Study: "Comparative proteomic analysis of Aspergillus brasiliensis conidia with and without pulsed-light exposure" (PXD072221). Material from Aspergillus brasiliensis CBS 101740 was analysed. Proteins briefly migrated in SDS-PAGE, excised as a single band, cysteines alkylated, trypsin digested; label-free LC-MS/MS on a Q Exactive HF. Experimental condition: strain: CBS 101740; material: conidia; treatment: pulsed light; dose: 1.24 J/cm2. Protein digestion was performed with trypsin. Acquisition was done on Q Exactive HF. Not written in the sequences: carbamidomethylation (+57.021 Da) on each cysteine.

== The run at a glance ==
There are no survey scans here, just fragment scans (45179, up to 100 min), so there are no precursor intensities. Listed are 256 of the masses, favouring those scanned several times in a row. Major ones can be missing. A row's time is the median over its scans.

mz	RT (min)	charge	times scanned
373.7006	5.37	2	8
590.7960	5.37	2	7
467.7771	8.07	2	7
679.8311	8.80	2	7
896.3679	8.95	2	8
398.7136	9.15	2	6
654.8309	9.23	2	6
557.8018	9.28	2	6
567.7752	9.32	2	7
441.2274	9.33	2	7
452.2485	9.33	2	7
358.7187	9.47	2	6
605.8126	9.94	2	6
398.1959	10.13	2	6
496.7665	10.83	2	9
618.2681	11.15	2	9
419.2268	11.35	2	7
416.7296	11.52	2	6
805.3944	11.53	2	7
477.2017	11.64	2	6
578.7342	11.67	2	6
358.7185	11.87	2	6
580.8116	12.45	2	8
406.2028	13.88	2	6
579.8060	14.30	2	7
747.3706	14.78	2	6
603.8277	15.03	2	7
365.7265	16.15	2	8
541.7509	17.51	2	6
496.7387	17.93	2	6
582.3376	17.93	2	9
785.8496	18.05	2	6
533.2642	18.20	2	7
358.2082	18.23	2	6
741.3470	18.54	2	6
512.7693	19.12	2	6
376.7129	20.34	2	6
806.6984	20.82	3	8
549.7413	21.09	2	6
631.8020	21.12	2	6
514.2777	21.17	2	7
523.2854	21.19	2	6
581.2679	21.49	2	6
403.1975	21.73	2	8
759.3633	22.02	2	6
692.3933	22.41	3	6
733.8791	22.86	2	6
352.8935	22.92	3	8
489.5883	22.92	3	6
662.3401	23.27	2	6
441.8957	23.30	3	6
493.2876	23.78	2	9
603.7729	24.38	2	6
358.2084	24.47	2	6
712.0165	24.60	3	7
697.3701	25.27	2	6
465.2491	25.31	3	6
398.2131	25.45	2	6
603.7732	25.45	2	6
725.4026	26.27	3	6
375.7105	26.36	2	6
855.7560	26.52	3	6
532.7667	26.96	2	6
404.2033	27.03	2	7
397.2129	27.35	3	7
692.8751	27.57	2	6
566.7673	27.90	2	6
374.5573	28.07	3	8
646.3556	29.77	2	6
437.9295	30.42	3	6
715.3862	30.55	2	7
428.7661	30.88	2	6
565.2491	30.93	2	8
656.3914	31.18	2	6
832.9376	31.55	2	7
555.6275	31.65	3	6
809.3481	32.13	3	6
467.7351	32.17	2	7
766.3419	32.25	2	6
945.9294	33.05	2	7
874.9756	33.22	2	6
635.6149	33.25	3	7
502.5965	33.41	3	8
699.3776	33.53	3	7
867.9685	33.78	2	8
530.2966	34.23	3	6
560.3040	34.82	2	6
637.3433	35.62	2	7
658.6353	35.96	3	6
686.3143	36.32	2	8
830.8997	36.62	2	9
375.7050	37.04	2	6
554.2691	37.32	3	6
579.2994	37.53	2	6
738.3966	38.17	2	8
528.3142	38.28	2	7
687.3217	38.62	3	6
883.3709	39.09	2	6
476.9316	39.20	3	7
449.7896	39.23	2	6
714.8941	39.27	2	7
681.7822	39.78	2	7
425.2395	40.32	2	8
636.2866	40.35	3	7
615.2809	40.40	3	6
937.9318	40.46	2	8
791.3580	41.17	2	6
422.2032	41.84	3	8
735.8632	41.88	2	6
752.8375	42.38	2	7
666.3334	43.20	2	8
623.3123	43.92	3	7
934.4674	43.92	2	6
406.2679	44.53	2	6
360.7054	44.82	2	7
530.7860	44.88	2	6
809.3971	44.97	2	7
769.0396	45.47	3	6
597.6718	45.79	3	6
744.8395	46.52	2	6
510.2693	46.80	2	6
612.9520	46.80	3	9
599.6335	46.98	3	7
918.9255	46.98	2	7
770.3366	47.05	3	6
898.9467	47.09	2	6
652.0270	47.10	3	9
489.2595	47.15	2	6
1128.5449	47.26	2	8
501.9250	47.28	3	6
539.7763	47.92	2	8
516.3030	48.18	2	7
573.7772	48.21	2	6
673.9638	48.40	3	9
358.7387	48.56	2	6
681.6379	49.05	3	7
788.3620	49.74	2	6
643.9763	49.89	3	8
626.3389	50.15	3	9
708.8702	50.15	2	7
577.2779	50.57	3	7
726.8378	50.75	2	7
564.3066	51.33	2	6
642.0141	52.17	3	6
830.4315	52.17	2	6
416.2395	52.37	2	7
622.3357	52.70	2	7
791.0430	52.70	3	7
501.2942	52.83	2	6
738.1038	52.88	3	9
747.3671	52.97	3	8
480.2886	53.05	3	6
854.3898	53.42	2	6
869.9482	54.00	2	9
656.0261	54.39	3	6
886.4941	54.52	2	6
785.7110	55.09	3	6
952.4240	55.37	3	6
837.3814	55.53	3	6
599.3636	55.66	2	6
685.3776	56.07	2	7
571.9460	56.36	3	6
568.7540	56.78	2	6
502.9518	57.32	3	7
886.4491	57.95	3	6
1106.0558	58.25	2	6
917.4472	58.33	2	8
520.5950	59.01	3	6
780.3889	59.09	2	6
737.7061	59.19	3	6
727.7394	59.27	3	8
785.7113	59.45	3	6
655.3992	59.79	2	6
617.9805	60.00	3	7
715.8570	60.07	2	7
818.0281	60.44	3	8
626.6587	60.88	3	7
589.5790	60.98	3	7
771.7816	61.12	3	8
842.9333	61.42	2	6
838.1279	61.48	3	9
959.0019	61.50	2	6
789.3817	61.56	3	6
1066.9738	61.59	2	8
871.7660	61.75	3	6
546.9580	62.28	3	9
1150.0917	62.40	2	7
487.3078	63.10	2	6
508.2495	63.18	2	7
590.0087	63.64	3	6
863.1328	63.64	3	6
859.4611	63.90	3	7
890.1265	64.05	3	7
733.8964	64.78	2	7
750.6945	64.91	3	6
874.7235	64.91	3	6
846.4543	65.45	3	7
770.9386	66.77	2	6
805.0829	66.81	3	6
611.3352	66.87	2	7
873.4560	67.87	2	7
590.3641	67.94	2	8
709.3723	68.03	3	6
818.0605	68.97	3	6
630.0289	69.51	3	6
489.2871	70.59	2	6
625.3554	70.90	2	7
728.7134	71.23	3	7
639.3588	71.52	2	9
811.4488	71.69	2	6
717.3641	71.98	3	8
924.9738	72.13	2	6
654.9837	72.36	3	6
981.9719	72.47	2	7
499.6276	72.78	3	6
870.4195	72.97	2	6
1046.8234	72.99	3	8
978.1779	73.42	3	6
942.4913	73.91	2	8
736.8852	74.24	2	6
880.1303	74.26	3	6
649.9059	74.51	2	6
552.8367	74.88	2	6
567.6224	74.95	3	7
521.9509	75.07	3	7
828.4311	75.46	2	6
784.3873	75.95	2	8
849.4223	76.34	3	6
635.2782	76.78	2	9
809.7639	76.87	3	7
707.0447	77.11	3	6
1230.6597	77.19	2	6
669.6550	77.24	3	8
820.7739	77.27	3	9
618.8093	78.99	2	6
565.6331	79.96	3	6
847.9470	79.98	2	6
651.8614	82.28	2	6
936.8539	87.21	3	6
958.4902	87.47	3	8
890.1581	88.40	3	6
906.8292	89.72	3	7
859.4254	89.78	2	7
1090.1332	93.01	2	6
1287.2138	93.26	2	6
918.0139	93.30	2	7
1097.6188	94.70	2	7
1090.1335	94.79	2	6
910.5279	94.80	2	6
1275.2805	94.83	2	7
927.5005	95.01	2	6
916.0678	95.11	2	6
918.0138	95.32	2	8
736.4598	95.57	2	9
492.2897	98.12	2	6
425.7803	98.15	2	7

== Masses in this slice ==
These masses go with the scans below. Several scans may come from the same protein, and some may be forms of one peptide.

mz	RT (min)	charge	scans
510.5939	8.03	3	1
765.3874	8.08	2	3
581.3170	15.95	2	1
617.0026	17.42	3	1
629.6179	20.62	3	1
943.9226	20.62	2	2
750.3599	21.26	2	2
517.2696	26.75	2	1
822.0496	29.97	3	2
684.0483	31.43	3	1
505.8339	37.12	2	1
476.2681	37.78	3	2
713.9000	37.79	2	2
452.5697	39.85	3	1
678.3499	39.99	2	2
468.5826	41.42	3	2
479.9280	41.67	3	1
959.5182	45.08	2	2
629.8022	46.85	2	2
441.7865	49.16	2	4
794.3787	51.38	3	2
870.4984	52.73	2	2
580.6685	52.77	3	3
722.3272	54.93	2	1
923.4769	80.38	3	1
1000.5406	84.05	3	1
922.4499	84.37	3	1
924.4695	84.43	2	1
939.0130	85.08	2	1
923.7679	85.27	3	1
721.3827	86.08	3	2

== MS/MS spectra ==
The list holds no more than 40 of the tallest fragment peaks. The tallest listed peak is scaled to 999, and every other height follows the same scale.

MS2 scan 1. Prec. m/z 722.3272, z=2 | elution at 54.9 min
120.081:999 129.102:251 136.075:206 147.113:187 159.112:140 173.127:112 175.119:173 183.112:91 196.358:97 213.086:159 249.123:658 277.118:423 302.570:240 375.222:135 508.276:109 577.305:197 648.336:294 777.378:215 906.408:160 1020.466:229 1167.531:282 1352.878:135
Annotation: [(147.113, "y1+ +K"), (375.222, "y3+ +VE"), (577.305, "y5+ +MA"), (648.336, "y6+ +A"), (777.378, "y7+ +E"), (1020.466, "y9+ +NE"), (1167.531, "y10+ +F"), (277.118, "b2+ +FE"), (129.102, "y1-H2O+"), (249.123, "a2+"), (120.081, "imm(F)")]
ID: FEFNEEAMAVEK
Reliability: 99%

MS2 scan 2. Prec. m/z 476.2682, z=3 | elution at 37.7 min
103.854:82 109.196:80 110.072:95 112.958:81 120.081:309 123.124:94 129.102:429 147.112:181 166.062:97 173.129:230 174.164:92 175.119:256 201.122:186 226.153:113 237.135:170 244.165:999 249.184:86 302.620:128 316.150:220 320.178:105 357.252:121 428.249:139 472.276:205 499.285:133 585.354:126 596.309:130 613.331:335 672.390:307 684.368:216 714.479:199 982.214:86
Annotation: [(147.112, "y1+ +K"), (244.165, "y2+ +P"), (357.252, "y3+ +I"), (472.276, "y4+ +D"), (585.354, "y5+ +L"), (672.390, "y6+ +S"), (428.249, "b4+"), (499.285, "b5+ +A"), (613.331, "b6+ +N"), (684.368, "b7+ +A"), (129.102, "y1-H2O+"), (226.153, "y2-H2O+"), (596.309, "b6-NH3+"), (173.129, "internal-SL-CO"), (201.122, "internal-SL"), (316.150, "internal-SLD")]
ID: KLDAANAASLDIPK
Reliability: 99%

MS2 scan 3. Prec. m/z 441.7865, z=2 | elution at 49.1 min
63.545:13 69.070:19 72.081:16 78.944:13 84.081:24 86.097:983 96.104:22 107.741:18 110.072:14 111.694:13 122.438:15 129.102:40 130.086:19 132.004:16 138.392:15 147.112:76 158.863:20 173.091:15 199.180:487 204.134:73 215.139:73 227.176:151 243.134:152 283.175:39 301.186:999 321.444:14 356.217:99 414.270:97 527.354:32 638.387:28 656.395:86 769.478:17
Annotation: [(147.112, "y1+ +K"), (204.134, "y2+ +G"), (301.186, "y3+ +P"), (414.270, "y4+ +I"), (527.354, "y5+ +I"), (656.395, "y6+ +E"), (769.478, "y7+ +L"), (227.176, "b2+ +IL"), (356.217, "b3+ +E"), (129.102, "y1-H2O+"), (130.086, "y1-NH3+"), (283.175, "y3-H2O+"), (638.387, "y6-H2O+"), (199.180, "a2+"), (215.139, "internal-LE-CO"), (243.134, "internal-LE"), (84.081, "imm(K-NH3)"), (86.097, "imm(L/I)")]
ID: ILEIIPGK
Reliability: 99%

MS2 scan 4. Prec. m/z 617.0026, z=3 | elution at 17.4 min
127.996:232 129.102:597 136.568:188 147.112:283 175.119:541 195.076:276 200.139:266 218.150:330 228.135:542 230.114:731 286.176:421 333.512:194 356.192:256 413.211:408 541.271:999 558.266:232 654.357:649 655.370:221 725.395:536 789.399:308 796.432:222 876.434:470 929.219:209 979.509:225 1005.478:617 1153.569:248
Annotation: [(147.112, "y1+ +K"), (413.211, "y3+ +HE"), (541.271, "y5+ +GA"), (654.357, "y6+ +I"), (725.395, "y7+ +A"), (796.432, "y8+ +A"), (1153.569, "y11+ +NEN"), (228.135, "b2+ +LN"), (356.192, "b3+ +Q"), (129.102, "y1-H2O+"), (200.139, "a2+")]
ID: LNQVIKNENAAIGAHEK
Reliability: 99%

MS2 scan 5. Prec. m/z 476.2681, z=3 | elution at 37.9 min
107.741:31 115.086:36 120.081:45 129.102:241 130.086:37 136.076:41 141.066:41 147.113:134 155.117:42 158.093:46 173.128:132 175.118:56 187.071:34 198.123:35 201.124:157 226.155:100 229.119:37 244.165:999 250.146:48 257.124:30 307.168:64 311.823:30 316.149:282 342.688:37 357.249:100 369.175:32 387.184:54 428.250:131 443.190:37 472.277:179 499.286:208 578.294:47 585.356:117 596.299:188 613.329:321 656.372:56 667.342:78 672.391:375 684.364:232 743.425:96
Same precursor as scan 2 and at about the same time. The peaks in common include that scan's b6+, b7+, y1+, y2+, y3+, y4+, y5+ and y6+.
Annotation: [(147.113, "y1+ +K"), (244.165, "y2+ +P"), (357.249, "y3+ +I"), (472.277, "y4+ +D"), (585.356, "y5+ +L"), (672.391, "y6+ +S"), (743.425, "y7+ +A"), (428.250, "b4+"), (499.286, "b5+ +A"), (250.146, "b5++"), (613.329, "b6+ +N"), (307.168, "b6++"), (684.364, "b7+ +A"), (342.688, "b7++"), (129.102, "y1-H2O+"), (130.086, "y1-NH3+"), (226.155, "y2-H2O+"), (596.299, "b6-NH3+"), (667.342, "b7-NH3+"), (656.372, "a7+"), (173.128, "internal-SL-CO"), (187.071, "internal-DA"), (201.124, "internal-SL"), (229.119, "internal-LD"), (257.124, "internal-AAN"), (316.149, "internal-SLD"), (387.184, "internal-ASLD")]
ID: KLDAANAASLDIPK
Reliability: 99%

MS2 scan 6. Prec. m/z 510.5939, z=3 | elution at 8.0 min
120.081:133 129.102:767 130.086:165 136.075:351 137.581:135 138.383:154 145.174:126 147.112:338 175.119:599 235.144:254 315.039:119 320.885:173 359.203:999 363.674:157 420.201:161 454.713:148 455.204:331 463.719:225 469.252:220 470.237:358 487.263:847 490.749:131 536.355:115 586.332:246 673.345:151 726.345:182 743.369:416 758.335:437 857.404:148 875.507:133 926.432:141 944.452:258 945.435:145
Annotation: [(175.119, "y1+ +R"), (359.203, "y3+ +PS"), (487.263, "y4+ +Q"), (586.332, "y5+ +V"), (743.369, "b6+"), (857.404, "b7+ +N"), (944.452, "b8+ +S"), (469.252, "y4-H2O+"), (470.237, "y4-NH3+"), (726.345, "b6-NH3+"), (363.674, "b6-NH3++"), (420.201, "b7-H2O++"), (926.432, "b8-H2O+"), (463.719, "b8-H2O++")]
ID: QIRDTENSVQPSR
Reliability: 99%

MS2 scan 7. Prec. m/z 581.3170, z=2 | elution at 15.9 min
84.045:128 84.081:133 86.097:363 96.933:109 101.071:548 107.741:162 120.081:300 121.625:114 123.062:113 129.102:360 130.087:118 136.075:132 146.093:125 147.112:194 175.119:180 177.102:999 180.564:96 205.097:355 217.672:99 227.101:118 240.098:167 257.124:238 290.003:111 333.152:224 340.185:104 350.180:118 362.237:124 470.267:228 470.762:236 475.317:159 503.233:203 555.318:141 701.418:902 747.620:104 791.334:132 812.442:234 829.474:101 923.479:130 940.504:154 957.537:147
Annotation: [(147.112, "y1+ +K"), (362.237, "y3+ +SK"), (475.317, "y4+ +L"), (701.418, "y6+ +PE"), (829.474, "y7+ +Q"), (957.537, "y8+ +Q"), (205.097, "b2+ +GF"), (333.152, "b3+ +Q"), (129.102, "y1-H2O+"), (130.087, "y1-NH3+"), (812.442, "y7-NH3+"), (940.504, "y8-NH3+"), (470.267, "y8-H2O++"), (470.762, "y8-NH3++"), (177.102, "a2+"), (227.101, "internal-PE"), (257.124, "internal-QQ"), (340.185, "internal-PEL"), (84.045, "imm(E-H2O)"), (84.081, "imm(K-NH3)"), (86.097, "imm(L/I)"), (101.071, "imm(Q)"), (120.081, "imm(F)")]
ID: GFQQPELSKK
Reliability: 99%

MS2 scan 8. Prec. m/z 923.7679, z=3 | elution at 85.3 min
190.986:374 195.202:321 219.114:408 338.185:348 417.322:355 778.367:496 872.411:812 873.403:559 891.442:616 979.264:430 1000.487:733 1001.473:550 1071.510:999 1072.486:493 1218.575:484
Annotation: [(338.185, "y2+ +YR"), (872.411, "y6+"), (1000.487, "y7+ +Q"), (1071.510, "y8+ +A"), (1218.575, "y9+ +F"), (219.114, "b2+ +FA"), (778.367, "b7+")]
ID: FAVLM(ox)AEIGEQEDTFAQYLEEYR as its M+1 isotope
Reliability: 90%

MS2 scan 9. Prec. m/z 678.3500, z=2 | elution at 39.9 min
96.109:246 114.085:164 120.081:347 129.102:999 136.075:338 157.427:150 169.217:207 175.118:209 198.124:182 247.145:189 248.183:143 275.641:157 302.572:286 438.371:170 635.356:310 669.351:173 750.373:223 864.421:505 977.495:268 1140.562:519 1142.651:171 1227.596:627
Annotation: [(175.118, "y1+ +R"), (635.356, "y5+"), (750.373, "y6+ +D"), (864.421, "y7+ +N"), (977.495, "y8+ +I"), (1140.562, "y9+ +Y"), (1227.596, "y10+ +S"), (198.124, "b2-H2O+"), (669.351, "prec-H2O++"), (120.081, "imm(F)"), (136.075, "imm(Y)")]
ID: KSYINDEALFR
Reliability: 99%

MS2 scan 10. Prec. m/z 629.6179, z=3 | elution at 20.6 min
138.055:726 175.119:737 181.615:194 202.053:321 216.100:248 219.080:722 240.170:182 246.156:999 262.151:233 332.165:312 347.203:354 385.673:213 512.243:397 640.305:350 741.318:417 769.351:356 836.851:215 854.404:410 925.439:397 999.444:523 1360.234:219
Annotation: [(175.119, "y1+ +R"), (262.151, "y2+ +S"), (512.243, "y4+ +YS"), (640.305, "y5+ +Q"), (769.351, "y6+ +E"), (999.444, "y8+ +TE"), (216.100, "b2+ +SQ")]
ID: SQEQSATGVTEEQYSSR
Reliability: 90%

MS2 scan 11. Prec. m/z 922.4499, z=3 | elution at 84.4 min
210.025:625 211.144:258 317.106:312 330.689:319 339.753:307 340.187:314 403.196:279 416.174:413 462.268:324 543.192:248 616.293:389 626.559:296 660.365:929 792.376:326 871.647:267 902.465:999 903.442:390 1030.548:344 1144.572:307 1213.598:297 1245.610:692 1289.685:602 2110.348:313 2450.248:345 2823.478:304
Annotation: [(462.268, "y4+"), (660.365, "y6+ +PT"), (330.689, "y6++"), (902.465, "y9+ +GGQ"), (1144.572, "y11+ +NQ"), (1245.610, "y12+ +T"), (317.106, "b3+ +SDN"), (416.174, "b4+ +V"), (211.144, "internal-IP"), (340.187, "internal-PLE"), (616.293, "internal-PLEFE")]
ID: SDNVFDIPLEFEITNQGGQPTTVSR as its M+1 isotope
Reliability: 90%

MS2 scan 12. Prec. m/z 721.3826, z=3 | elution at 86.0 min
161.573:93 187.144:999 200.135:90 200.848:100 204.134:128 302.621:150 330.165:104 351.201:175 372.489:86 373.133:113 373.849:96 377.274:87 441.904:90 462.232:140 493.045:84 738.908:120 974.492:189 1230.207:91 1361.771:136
Annotation: [(204.134, "y2+ +GK"), (351.201, "y3+ +F"), (1361.771, "y12+"), (738.908, "y13++ +D"), (974.492, "y17++"), (330.165, "b3+ +TLD"), (462.232, "y4-H2O+"), (187.144, "a2+"), (373.133, "internal-DEQ")]
ID: TLDEQVDATLDRLLVEFGK
Reliability: 90%

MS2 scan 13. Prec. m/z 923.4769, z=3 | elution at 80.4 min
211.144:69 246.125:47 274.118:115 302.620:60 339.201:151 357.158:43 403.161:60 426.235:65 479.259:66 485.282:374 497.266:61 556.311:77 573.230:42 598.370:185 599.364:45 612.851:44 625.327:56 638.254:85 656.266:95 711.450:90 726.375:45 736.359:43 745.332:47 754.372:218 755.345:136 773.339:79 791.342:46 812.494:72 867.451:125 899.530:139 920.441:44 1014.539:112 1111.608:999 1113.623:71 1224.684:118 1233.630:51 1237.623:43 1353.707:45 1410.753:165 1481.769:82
Annotation: [(485.282, "y5+"), (598.370, "y6+ +L"), (711.450, "y7+ +L"), (812.494, "y8+ +T"), (899.530, "y9+ +S"), (1014.539, "y10+ +D"), (1111.608, "y11+ +P"), (556.311, "y11++"), (1224.684, "y12+ +L"), (612.851, "y12++"), (1410.753, "y14+ +GE"), (1481.769, "y15+ +A"), (274.118, "b2+ +SW"), (403.161, "b3+ +E"), (791.342, "b7+"), (573.230, "b5-H2O+"), (773.339, "b7-H2O+"), (246.125, "a2+"), (211.144, "internal-PI"), (339.201, "internal-PIQ"), (426.235, "internal-PIQS")]
ID: SWESTTVPIQSAAGELPDSTLLPAAAR
Reliability: 99%

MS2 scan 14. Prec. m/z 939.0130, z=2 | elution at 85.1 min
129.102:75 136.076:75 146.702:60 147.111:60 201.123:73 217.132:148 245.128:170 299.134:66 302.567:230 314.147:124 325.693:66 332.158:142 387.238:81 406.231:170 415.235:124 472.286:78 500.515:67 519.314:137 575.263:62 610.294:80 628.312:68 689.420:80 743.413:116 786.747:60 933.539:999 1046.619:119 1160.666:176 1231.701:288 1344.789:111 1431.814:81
Annotation: [(147.111, "y1+ +K"), (406.231, "y4+ +TSA"), (519.314, "y5+ +I"), (689.420, "y7+ +GI"), (933.539, "y9+ +PF"), (1046.619, "y10+ +I"), (1160.666, "y11+ +N"), (1231.701, "y12+ +A"), (1344.789, "y13+ +L"), (1431.814, "y14+ +S"), (299.134, "b3+ +NSP"), (129.102, "y1-H2O+"), (201.123, "y2-NH3+"), (628.312, "b6-H2O+"), (217.132, "internal-PF-CO"), (245.128, "internal-PF"), (314.147, "internal-SPF-H2O"), (332.158, "internal-SPF"), (415.235, "internal-IPFG")]
ID: NSPFSLANIPFGIITSAK
Reliability: 99%

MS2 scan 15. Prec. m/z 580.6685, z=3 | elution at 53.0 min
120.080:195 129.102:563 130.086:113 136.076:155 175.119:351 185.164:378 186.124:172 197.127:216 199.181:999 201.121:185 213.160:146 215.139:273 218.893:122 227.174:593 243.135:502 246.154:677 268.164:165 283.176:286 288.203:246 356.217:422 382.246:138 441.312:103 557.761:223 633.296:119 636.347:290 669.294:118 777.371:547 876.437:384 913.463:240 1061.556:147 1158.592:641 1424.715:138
Compared with scan 3, the neutral mass is about 857.43 Da heavier. Recurring here: that scan's b2+ and b3+. Shifted by that mass: scan 3's y2+ to 1061.556 (y10+ here), y3+ to 1158.592 (y11+ here).
Annotation: [(175.119, "y1+ +R"), (246.154, "y2+ +A"), (777.371, "y7+"), (876.437, "y8+ +V"), (1061.556, "y10+ +GK"), (1158.592, "y11+ +P"), (636.347, "y12++ +I"), (227.174, "b2+ +IL"), (356.217, "b3+ +E"), (199.181, "a2+"), (186.124, "internal-GK"), (215.139, "internal-LE-CO"), (243.135, "internal-LE"), (268.164, "internal-IPG"), (283.176, "internal-PGK"), (382.246, "internal-PGKV")]
ID: ILEIIPGKVSTEVDAR
Reliability: 99%

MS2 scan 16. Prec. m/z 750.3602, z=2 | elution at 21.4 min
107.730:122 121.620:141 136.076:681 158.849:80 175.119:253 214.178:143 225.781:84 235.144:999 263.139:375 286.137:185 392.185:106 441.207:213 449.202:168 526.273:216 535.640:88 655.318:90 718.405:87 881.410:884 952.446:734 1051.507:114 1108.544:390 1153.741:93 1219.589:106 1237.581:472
Annotation: [(175.119, "y1+ +R"), (526.273, "y4+ +HVD"), (655.318, "y5+ +E"), (881.410, "y7+ +PE"), (441.207, "y7++"), (952.446, "y8+ +A"), (1051.507, "y9+ +V"), (1108.544, "y10+ +G"), (1237.581, "y11+ +E"), (263.139, "b2+ +YV"), (392.185, "b3+ +E"), (449.202, "b4+ +G"), (235.144, "a2+"), (136.076, "imm(Y)")]
ID: YVEGVAPEEHVDR
Reliability: 99%

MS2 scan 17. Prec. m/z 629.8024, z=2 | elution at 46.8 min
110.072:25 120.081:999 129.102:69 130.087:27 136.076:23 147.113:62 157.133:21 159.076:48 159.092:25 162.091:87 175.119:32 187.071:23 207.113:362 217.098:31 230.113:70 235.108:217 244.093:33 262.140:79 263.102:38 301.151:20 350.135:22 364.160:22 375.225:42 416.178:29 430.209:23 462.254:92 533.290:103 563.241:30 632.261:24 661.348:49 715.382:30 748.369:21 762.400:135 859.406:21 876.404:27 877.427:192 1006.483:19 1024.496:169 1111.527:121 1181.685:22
Annotation: [(147.113, "y1+ +K"), (262.140, "y2+ +D"), (375.225, "y3+ +I"), (462.254, "y4+ +S"), (533.290, "y5+ +A"), (661.348, "y6+ +Q"), (762.400, "y7+ +T"), (877.427, "y8+ +D"), (1024.496, "y9+ +F"), (1111.527, "y10+ +S"), (235.108, "b2+ +FS"), (129.102, "y1-H2O+"), (130.087, "y1-NH3+"), (430.209, "y8-H2O++"), (1006.483, "y9-H2O+"), (217.098, "b2-H2O+"), (207.113, "a2+"), (159.076, "internal-AS"), (230.113, "internal-TQ"), (263.102, "internal-FD"), (301.151, "internal-TQA"), (350.135, "internal-SFD"), (416.178, "internal-DTQA"), (120.081, "imm(F)")]
ID: FSFDTQASIDK
Reliability: 99%

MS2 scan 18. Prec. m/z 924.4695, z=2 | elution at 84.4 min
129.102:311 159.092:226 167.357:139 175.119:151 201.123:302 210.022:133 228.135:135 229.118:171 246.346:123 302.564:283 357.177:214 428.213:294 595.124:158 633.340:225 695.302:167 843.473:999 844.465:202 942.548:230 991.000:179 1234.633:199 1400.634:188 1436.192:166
Annotation: [(633.340, "y6+"), (843.473, "y8+ +PL"), (942.548, "y9+ +V"), (1234.633, "y11+ +EY"), (229.118, "b2+ +DI"), (357.177, "b3+ +Q"), (428.213, "b4+ +A"), (129.102, "y1-H2O+"), (201.123, "a2+"), (159.092, "imm(W)")]
ID: DIQAWEYVPLGPFNAK
Reliability: 90%

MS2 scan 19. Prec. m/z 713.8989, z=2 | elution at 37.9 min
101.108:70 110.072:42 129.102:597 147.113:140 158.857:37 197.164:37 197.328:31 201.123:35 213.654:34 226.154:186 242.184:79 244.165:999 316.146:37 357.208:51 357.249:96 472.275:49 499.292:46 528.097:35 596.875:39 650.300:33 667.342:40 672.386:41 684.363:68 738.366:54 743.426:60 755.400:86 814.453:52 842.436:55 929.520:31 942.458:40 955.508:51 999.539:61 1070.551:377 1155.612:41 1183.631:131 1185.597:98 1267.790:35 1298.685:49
Same neutral mass as scan 2, at another charge and at about the same time. Recurring here: that scan's b5+, b7+, y1+, y2+, y3+, y4+ and y6+.
Annotation: [(147.113, "y1+ +K"), (244.165, "y2+ +P"), (357.249, "y3+ +I"), (472.275, "y4+ +D"), (672.386, "y6+ +SL"), (743.426, "y7+ +A"), (814.453, "y8+ +A"), (999.539, "y10+ +AN"), (1185.597, "y12+ +DA"), (1298.685, "y13+ +L"), (242.184, "b2+ +KL"), (357.208, "b3+ +D"), (499.292, "b5+ +AA"), (684.363, "b7+ +NA"), (755.400, "b8+ +A"), (842.436, "b9+ +S"), (955.508, "b10+ +L"), (1070.551, "b11+ +D"), (1183.631, "b12+ +I"), (129.102, "y1-H2O+"), (226.154, "y2-H2O+"), (667.342, "b7-NH3+"), (738.366, "b8-NH3+"), (101.108, "a1+"), (201.123, "internal-SL"), (316.146, "internal-SLD")]
ID: KLDAANAASLDIPK
Reliability: 99%

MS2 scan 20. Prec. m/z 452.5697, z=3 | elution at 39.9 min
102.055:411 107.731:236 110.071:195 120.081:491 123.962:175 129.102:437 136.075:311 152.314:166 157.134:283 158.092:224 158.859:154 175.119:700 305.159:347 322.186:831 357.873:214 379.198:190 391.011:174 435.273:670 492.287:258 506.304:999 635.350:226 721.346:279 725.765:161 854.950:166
Annotation: [(175.119, "y1+ +R"), (322.186, "y2+ +F"), (435.273, "y3+ +L"), (506.304, "y4+ +A"), (635.350, "y5+ +E"), (379.198, "b3+ +KSY"), (492.287, "b4+ +I"), (721.346, "b6+ +ND"), (158.092, "y1-NH3+"), (305.159, "y2-NH3+"), (102.055, "imm(E)"), (120.081, "imm(F)"), (136.075, "imm(Y)")]
ID: KSYINDEALFR
Reliability: 99%

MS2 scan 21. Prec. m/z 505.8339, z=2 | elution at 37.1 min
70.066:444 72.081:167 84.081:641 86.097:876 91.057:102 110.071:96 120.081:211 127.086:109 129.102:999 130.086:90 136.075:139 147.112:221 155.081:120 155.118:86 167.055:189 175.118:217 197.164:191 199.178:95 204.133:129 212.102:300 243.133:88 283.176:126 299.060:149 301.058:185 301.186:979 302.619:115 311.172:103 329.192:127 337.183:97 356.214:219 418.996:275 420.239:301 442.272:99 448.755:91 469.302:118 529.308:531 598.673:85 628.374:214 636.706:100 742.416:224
Relative to scan 3, the neutral mass is about 128.09 Da heavier. Recurring here: that scan's y1+, y2+ and y3+.
Annotation: [(147.112, "y1+ +K"), (204.133, "y2+ +G"), (301.186, "y3+ +P"), (129.102, "y1-H2O+"), (130.086, "y1-NH3+"), (283.176, "y3-H2O+"), (469.302, "internal-ILEI"), (70.066, "imm(P)"), (84.081, "imm(K-NH3)"), (86.097, "imm(L/I)")]
ID: KILEIIPGK
Reliability: 90%

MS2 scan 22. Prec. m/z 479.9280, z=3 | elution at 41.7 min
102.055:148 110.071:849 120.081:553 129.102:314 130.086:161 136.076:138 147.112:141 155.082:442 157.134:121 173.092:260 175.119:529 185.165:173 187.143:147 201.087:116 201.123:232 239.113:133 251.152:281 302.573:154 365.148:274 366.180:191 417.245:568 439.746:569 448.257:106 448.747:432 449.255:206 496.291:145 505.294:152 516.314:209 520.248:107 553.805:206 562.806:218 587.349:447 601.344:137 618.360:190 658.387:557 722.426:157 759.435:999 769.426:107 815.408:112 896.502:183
Annotation: [(175.119, "y1+ +R"), (417.245, "y3+ +IE"), (516.314, "y4+ +V"), (587.349, "y5+ +A"), (658.387, "y6+ +A"), (759.435, "y7+ +T"), (896.502, "y8+ +H"), (448.747, "y8++"), (505.294, "y9++ +I"), (562.806, "y10++ +D"), (201.087, "b2+ +EA"), (439.746, "y8-H2O++"), (496.291, "y9-H2O++"), (553.805, "y10-H2O++"), (102.055, "a1+"), (173.092, "a2+"), (239.113, "internal-HT"), (251.152, "internal-IH"), (366.180, "internal-DIH"), (110.071, "imm(H)")]
ID: EALDIHTAAVIER
Reliability: 99%

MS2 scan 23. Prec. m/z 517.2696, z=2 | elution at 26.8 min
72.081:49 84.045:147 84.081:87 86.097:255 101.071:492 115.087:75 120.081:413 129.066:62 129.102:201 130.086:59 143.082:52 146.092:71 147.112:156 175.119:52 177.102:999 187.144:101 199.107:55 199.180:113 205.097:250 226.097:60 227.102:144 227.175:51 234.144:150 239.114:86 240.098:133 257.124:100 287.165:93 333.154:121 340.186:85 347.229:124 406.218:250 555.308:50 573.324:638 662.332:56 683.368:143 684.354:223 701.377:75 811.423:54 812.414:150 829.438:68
Compared with scan 7, this peptide measures about 128.09 Da lighter. The peaks in common include scan 7's b2+, b3+ and y1+. Moved by the same mass: scan 7's y3+ to 234.144 (y2+ here), y4+ to 347.229 (y3+ here), y6+ to 573.324 (y5+ here), y7+ to 701.377 (y6+ here), y8+ to 829.438 (y7+ here).
Annotation: [(147.112, "y1+ +K"), (234.144, "y2+ +S"), (347.229, "y3+ +L"), (573.324, "y5+ +PE"), (287.165, "y5++"), (701.377, "y6+ +Q"), (829.438, "y7+ +Q"), (205.097, "b2+ +GF"), (333.154, "b3+ +Q"), (129.102, "y1-H2O+"), (130.086, "y1-NH3+"), (555.308, "y5-H2O+"), (683.368, "y6-H2O+"), (684.354, "y6-NH3+"), (811.423, "y7-H2O+"), (812.414, "y7-NH3+"), (406.218, "y7-H2O++"), (177.102, "a2+"), (199.107, "internal-PE-CO"), (227.102, "internal-PE"), (257.124, "internal-QQ"), (340.186, "internal-PEL"), (84.045, "imm(E-H2O)"), (84.081, "imm(K-NH3)"), (86.097, "imm(L/I)"), (101.071, "imm(Q)"), (120.081, "imm(F)")]
ID: GFQQPELSK
Reliability: 99%

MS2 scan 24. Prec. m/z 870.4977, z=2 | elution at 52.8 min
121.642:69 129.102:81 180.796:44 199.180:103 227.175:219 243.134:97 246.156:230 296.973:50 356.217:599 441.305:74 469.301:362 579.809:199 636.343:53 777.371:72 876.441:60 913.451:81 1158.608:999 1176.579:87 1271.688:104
The same neutral mass as scan 15, in a different charge state and at about the same time. Shared peaks include that scan's b2+, b3+, y2+, y7+, y8+ and y11+.
Annotation: [(246.156, "y2+ +AR"), (777.371, "y7+"), (876.441, "y8+ +V"), (1158.608, "y11+ +PGK"), (579.809, "y11++"), (1271.688, "y12+ +I"), (227.175, "b2+ +IL"), (356.217, "b3+ +E"), (469.301, "b4+ +I"), (199.180, "a2+"), (441.305, "a4+"), (243.134, "internal-LE")]
ID: ILEIIPGKVSTEVDAR
Reliability: 90%

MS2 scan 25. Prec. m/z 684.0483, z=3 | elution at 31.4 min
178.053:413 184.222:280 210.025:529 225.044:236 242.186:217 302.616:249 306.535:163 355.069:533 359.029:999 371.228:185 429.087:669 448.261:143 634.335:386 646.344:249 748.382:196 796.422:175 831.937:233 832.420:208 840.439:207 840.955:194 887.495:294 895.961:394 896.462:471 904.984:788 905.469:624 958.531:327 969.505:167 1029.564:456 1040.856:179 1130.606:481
Annotation: [(887.495, "y7+"), (958.531, "y8+ +A"), (1029.564, "y9+ +A"), (1130.606, "y10+ +T"), (634.335, "y11++ +H"), (748.382, "y13++ +DI"), (904.984, "y16++ +EAL"), (242.186, "b2+ +LK"), (371.228, "b3+ +E"), (796.422, "y14-NH3++"), (831.937, "y15-NH3++"), (895.961, "y16-H2O++"), (896.462, "y16-NH3++")]
ID: LKEALDIHTAAVIERNEK
Reliability: 90%

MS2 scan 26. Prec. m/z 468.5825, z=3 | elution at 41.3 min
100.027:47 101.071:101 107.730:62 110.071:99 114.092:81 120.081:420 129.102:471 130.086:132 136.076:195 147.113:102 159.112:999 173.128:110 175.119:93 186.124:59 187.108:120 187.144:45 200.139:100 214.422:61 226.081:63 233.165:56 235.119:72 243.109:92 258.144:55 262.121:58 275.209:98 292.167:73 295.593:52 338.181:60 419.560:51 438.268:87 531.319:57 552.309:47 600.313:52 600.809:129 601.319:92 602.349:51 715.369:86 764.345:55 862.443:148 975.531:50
Annotation: [(147.113, "y1+ +K"), (275.209, "y2+ +K"), (438.268, "y3+ +Y"), (715.369, "y5+ +NY"), (862.443, "y6+ +F"), (975.531, "y7+ +I"), (187.108, "b2+ +SV"), (129.102, "y1-H2O+"), (130.086, "y1-NH3+"), (600.809, "y9-NH3++"), (159.112, "a2+"), (243.109, "internal-QN"), (262.121, "internal-FN"), (292.167, "internal-YK"), (101.071, "imm(Q)"), (120.081, "imm(F)"), (136.076, "imm(Y)")]
ID: SVQNIFNYYKK
Reliability: 99%

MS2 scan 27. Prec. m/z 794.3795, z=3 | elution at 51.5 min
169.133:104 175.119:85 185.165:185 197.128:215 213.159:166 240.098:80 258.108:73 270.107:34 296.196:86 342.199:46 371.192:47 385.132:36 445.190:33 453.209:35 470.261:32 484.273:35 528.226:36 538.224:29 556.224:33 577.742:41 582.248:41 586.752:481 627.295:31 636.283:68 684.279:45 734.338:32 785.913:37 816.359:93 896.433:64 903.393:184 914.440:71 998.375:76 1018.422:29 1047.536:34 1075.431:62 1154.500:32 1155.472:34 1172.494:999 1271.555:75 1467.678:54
Annotation: [(175.119, "y1+ +R"), (453.209, "y3+ +YD"), (582.248, "y4+ +E"), (816.359, "y6+ +PH"), (903.393, "y7+ +S"), (1018.422, "y8+ +D"), (1075.431, "y9+ +G"), (538.224, "y9++"), (1172.494, "y10+ +P"), (586.752, "y10++"), (1271.555, "y11+ +V"), (636.283, "y11++"), (1467.678, "y13+ +PV"), (734.338, "y13++"), (213.159, "b2+ +VL"), (342.199, "b3+ +E"), (470.261, "b4+ +Q"), (914.440, "b8+"), (1154.500, "y10-H2O+"), (1155.472, "y10-NH3+"), (577.742, "y10-H2O++"), (896.433, "b8-H2O+"), (185.165, "a2+"), (169.133, "internal-PV-CO"), (197.128, "internal-PV"), (240.098, "internal-EQ-H2O"), (258.108, "internal-EQ"), (270.107, "internal-PGD"), (296.196, "internal-PVV"), (371.192, "internal-LEQ"), (445.190, "internal-LDDT"), (484.273, "internal-LEQL")]
ID: VLEQLDDTPVVPGDSPHEYDR
Reliability: 99%

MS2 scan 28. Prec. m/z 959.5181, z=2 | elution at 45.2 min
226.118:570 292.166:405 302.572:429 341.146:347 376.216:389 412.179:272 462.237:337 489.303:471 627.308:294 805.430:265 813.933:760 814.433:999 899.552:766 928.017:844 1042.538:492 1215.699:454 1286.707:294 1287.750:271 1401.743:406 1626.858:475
Annotation: [(376.216, "y4+"), (489.303, "y5+ +L"), (899.552, "y9+"), (1215.699, "y12+ +TTN"), (1286.707, "y13+ +A"), (1401.743, "y14+ +D"), (1626.858, "y16+ +PQ"), (813.933, "y16++"), (292.166, "b2+ +YK"), (805.430, "y16-NH3++"), (226.118, "internal-PQ"), (341.146, "internal-PQD"), (412.179, "internal-PQDA"), (814.433, "y16++ M+1")]
ID: YKPQDATTNPSLILAASK
Reliability: 90%

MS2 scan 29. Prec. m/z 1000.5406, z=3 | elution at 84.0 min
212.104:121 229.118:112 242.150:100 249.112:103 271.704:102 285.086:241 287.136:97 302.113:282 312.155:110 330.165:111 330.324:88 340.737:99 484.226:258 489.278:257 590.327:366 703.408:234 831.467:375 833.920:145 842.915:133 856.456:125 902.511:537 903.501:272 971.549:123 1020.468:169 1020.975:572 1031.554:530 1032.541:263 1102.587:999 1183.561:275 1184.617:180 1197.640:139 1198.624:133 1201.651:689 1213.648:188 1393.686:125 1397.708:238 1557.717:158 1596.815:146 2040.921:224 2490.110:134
Annotation: [(489.278, "y4+"), (590.327, "y5+ +T"), (703.408, "y6+ +L"), (831.467, "y7+ +Q"), (902.511, "y8+ +A"), (1031.554, "y9+ +E"), (1102.587, "y10+ +A"), (1201.651, "y11+ +V"), (1213.648, "y22++"), (229.118, "b2+ +ID"), (330.165, "b3+ +T"), (1197.640, "b10+"), (1397.708, "b12+ +AE"), (1596.815, "b14+ +AQ"), (1184.617, "y11-NH3+"), (856.456, "y16-H2O++"), (312.155, "b3-H2O+"), (833.920, "b15-NH3++"), (242.150, "internal-QL"), (287.136, "internal-AQS")]
ID: IDTLEQELVRAEAQSLVAEAQLTNVTR as its M+2 isotope
Reliability: 99%

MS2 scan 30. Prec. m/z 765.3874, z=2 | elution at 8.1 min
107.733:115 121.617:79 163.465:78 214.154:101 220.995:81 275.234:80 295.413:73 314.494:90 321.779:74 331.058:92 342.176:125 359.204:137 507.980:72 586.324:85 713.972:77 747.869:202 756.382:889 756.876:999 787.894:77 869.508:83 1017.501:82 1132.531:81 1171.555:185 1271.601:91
Annotation: [(359.204, "y3+ +PSR"), (586.324, "y5+ +VQ"), (1017.501, "y9+"), (1132.531, "y10+ +D"), (1171.555, "b10+"), (342.176, "y3-NH3+"), (1271.601, "y11-NH3+"), (214.154, "a2+"), (756.382, "prec-H2O++"), (756.876, "prec-NH3++")]
ID: QIRDTENSVQPSR
Reliability: 90%

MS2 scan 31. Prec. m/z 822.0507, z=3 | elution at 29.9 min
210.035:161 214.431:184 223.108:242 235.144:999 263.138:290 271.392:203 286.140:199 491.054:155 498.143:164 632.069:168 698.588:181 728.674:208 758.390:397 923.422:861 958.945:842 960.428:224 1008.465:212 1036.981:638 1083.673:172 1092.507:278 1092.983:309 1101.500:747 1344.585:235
Annotation: [(923.422, "y16++"), (958.945, "y17++ +A"), (1008.465, "y18++ +V"), (1036.981, "y19++ +G"), (1101.500, "y20++ +E"), (263.138, "b2+ +YV"), (1092.507, "y20-H2O++"), (1092.983, "y20-NH3++"), (235.144, "a2+"), (286.140, "internal-VEG")]
ID: YVEGVAPEEHVDRSATEEYAGR
Reliability: 60%

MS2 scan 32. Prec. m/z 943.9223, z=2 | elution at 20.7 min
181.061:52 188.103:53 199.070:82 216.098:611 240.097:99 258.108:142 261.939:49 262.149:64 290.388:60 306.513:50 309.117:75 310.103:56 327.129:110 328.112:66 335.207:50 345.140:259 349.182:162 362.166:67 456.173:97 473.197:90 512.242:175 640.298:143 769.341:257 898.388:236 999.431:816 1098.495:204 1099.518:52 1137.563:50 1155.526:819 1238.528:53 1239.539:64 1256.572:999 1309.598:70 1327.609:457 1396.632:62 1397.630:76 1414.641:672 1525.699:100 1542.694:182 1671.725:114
Same neutral mass as scan 10, in a different charge state and at about the same time. The peaks in common include that scan's b2+, y2+, y4+, y5+, y6+ and y8+.
Annotation: [(262.149, "y2+ +SR"), (349.182, "y3+ +S"), (512.242, "y4+ +Y"), (640.298, "y5+ +Q"), (769.341, "y6+ +E"), (898.388, "y7+ +E"), (999.431, "y8+ +T"), (1098.495, "y9+ +V"), (1155.526, "y10+ +G"), (1256.572, "y11+ +T"), (1327.609, "y12+ +A"), (1414.641, "y13+ +S"), (1542.694, "y14+ +Q"), (1671.725, "y15+ +E"), (216.098, "b2+ +SQ"), (345.140, "b3+ +E"), (473.197, "b4+ +Q"), (1239.539, "y11-NH3+"), (1309.598, "y12-H2O+"), (1396.632, "y13-H2O+"), (1397.630, "y13-NH3+"), (199.070, "b2-NH3+"), (327.129, "b3-H2O+"), (328.112, "b3-NH3+"), (456.173, "b4-NH3+"), (188.103, "a2+"), (240.097, "internal-QE-H2O"), (258.108, "internal-QE")]
ID: SQEQSATGVTEEQYSSR
Reliability: 99%

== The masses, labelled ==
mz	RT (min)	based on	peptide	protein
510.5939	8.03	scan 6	QIRDTENSVQPSR	Sphingolipid long chain base-responsive protein LSP1 (A0A1L9V0Y8)
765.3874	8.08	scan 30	QIRDTENSVQPSR	Sphingolipid long chain base-responsive protein LSP1 (A0A1L9V0Y8)
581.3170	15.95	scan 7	GFQQPELSKK	Sphingolipid long chain base-responsive protein LSP1 (A0A1L9V0Y8)
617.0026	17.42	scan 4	LNQVIKNENAAIGAHEK	Sphingolipid long chain base-responsive protein LSP1 (A0A1L9V0Y8)
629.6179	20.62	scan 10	SQEQSATGVTEEQYSSR	Sphingolipid long chain base-responsive protein LSP1 (A0A1L9V0Y8)
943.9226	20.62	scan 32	SQEQSATGVTEEQYSSR	Sphingolipid long chain base-responsive protein LSP1 (A0A1L9V0Y8)
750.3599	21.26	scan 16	YVEGVAPEEHVDR	Sphingolipid long chain base-responsive protein LSP1 (A0A1L9V0Y8)
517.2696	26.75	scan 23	GFQQPELSK	Sphingolipid long chain base-responsive protein LSP1 (A0A1L9V0Y8)
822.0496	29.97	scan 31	YVEGVAPEEHVDRSATEEYAGR (uncertain)	Sphingolipid long chain base-responsive protein LSP1 (A0A1L9V0Y8), if the peptide is right
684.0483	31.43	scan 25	LKEALDIHTAAVIERNEK	Sphingolipid long chain base-responsive protein LSP1 (A0A1L9V0Y8)
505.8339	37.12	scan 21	KILEIIPGK	Transaldolase (A0A1L9ULK4)
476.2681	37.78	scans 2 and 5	KLDAANAASLDIPK	Transaldolase (A0A1L9ULK4)
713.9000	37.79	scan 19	KLDAANAASLDIPK	Transaldolase (A0A1L9ULK4)
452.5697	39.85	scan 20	KSYINDEALFR	Transaldolase (A0A1L9ULK4)
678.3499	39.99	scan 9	KSYINDEALFR	Transaldolase (A0A1L9ULK4)
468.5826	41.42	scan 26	SVQNIFNYYKK	Transaldolase (A0A1L9ULK4)
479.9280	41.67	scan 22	EALDIHTAAVIER	Sphingolipid long chain base-responsive protein LSP1 (A0A1L9V0Y8)
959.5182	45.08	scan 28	YKPQDATTNPSLILAASK	Transaldolase (A0A1L9ULK4)
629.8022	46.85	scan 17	FSFDTQASIDK	Transaldolase (A0A1L9ULK4)
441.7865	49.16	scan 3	ILEIIPGK	Transaldolase (A0A1L9ULK4)
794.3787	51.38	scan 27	VLEQLDDTPVVPGDSPHEYDR	Sphingolipid long chain base-responsive protein LSP1 (A0A1L9V0Y8)
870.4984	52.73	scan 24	ILEIIPGKVSTEVDAR	Transaldolase (A0A1L9ULK4)
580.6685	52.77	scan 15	ILEIIPGKVSTEVDAR	Transaldolase (A0A1L9ULK4)
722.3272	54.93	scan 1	FEFNEEAMAVEK	Transaldolase (A0A1L9ULK4)
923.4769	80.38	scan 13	SWESTTVPIQSAAGELPDSTLLPAAAR	Sphingolipid long chain base-responsive protein LSP1 (A0A1L9V0Y8)
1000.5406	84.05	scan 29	IDTLEQELVRAEAQSLVAEAQLTNVTR as its M+2 isotope	Sphingolipid long chain base-responsive protein LSP1 (A0A1L9V0Y8)
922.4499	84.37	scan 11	SDNVFDIPLEFEITNQGGQPTTVSR as its M+1 isotope	Fumarylacetoacetase (A0A1L9V109)
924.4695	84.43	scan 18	DIQAWEYVPLGPFNAK	Fumarylacetoacetase (A0A1L9V109)
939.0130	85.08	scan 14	NSPFSLANIPFGIITSAK	Fumarylacetoacetase (A0A1L9V109)
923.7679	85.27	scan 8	FAVLM(ox)AEIGEQEDTFAQYLEEYR as its M+1 isotope	Sphingolipid long chain base-responsive protein LSP1 (A0A1L9V0Y8)
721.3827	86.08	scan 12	TLDEQVDATLDRLLVEFGK	Transaldolase (A0A1L9ULK4)

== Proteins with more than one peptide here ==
- Scans 1, 2, 3, 5, 9, 12, 15, 17, 19, 20, 21, 24, 26 and 28: 10 peptides of Transaldolase (ASPBRDRAFT_175619, A0A1L9ULK4). These scans cover residues 28-45, 66-112, 206-216 and 263-299 of its 324 residues.
- Scans 4, 6, 7, 8, 10, 13, 16, 22, 23, 25, 27, 29, 30 and 32: 12 peptides of Sphingolipid long chain base-responsive protein LSP1 (ASPBRDRAFT_25232, A0A1L9V0Y8). These scans cover residues 401-427, 458-480, 485-497, 520-546, 549-566, 577-597, 614-640, 741-753 and 763-779 of its 898 residues. Scan 31 may belong here too.
- Scans 11, 14 and 18: 3 peptides of Fumarylacetoacetase (ASPBRDRAFT_25267, A0A1L9V109). These scans cover residues 10-27, 248-263 and 304-328 of its 431 residues.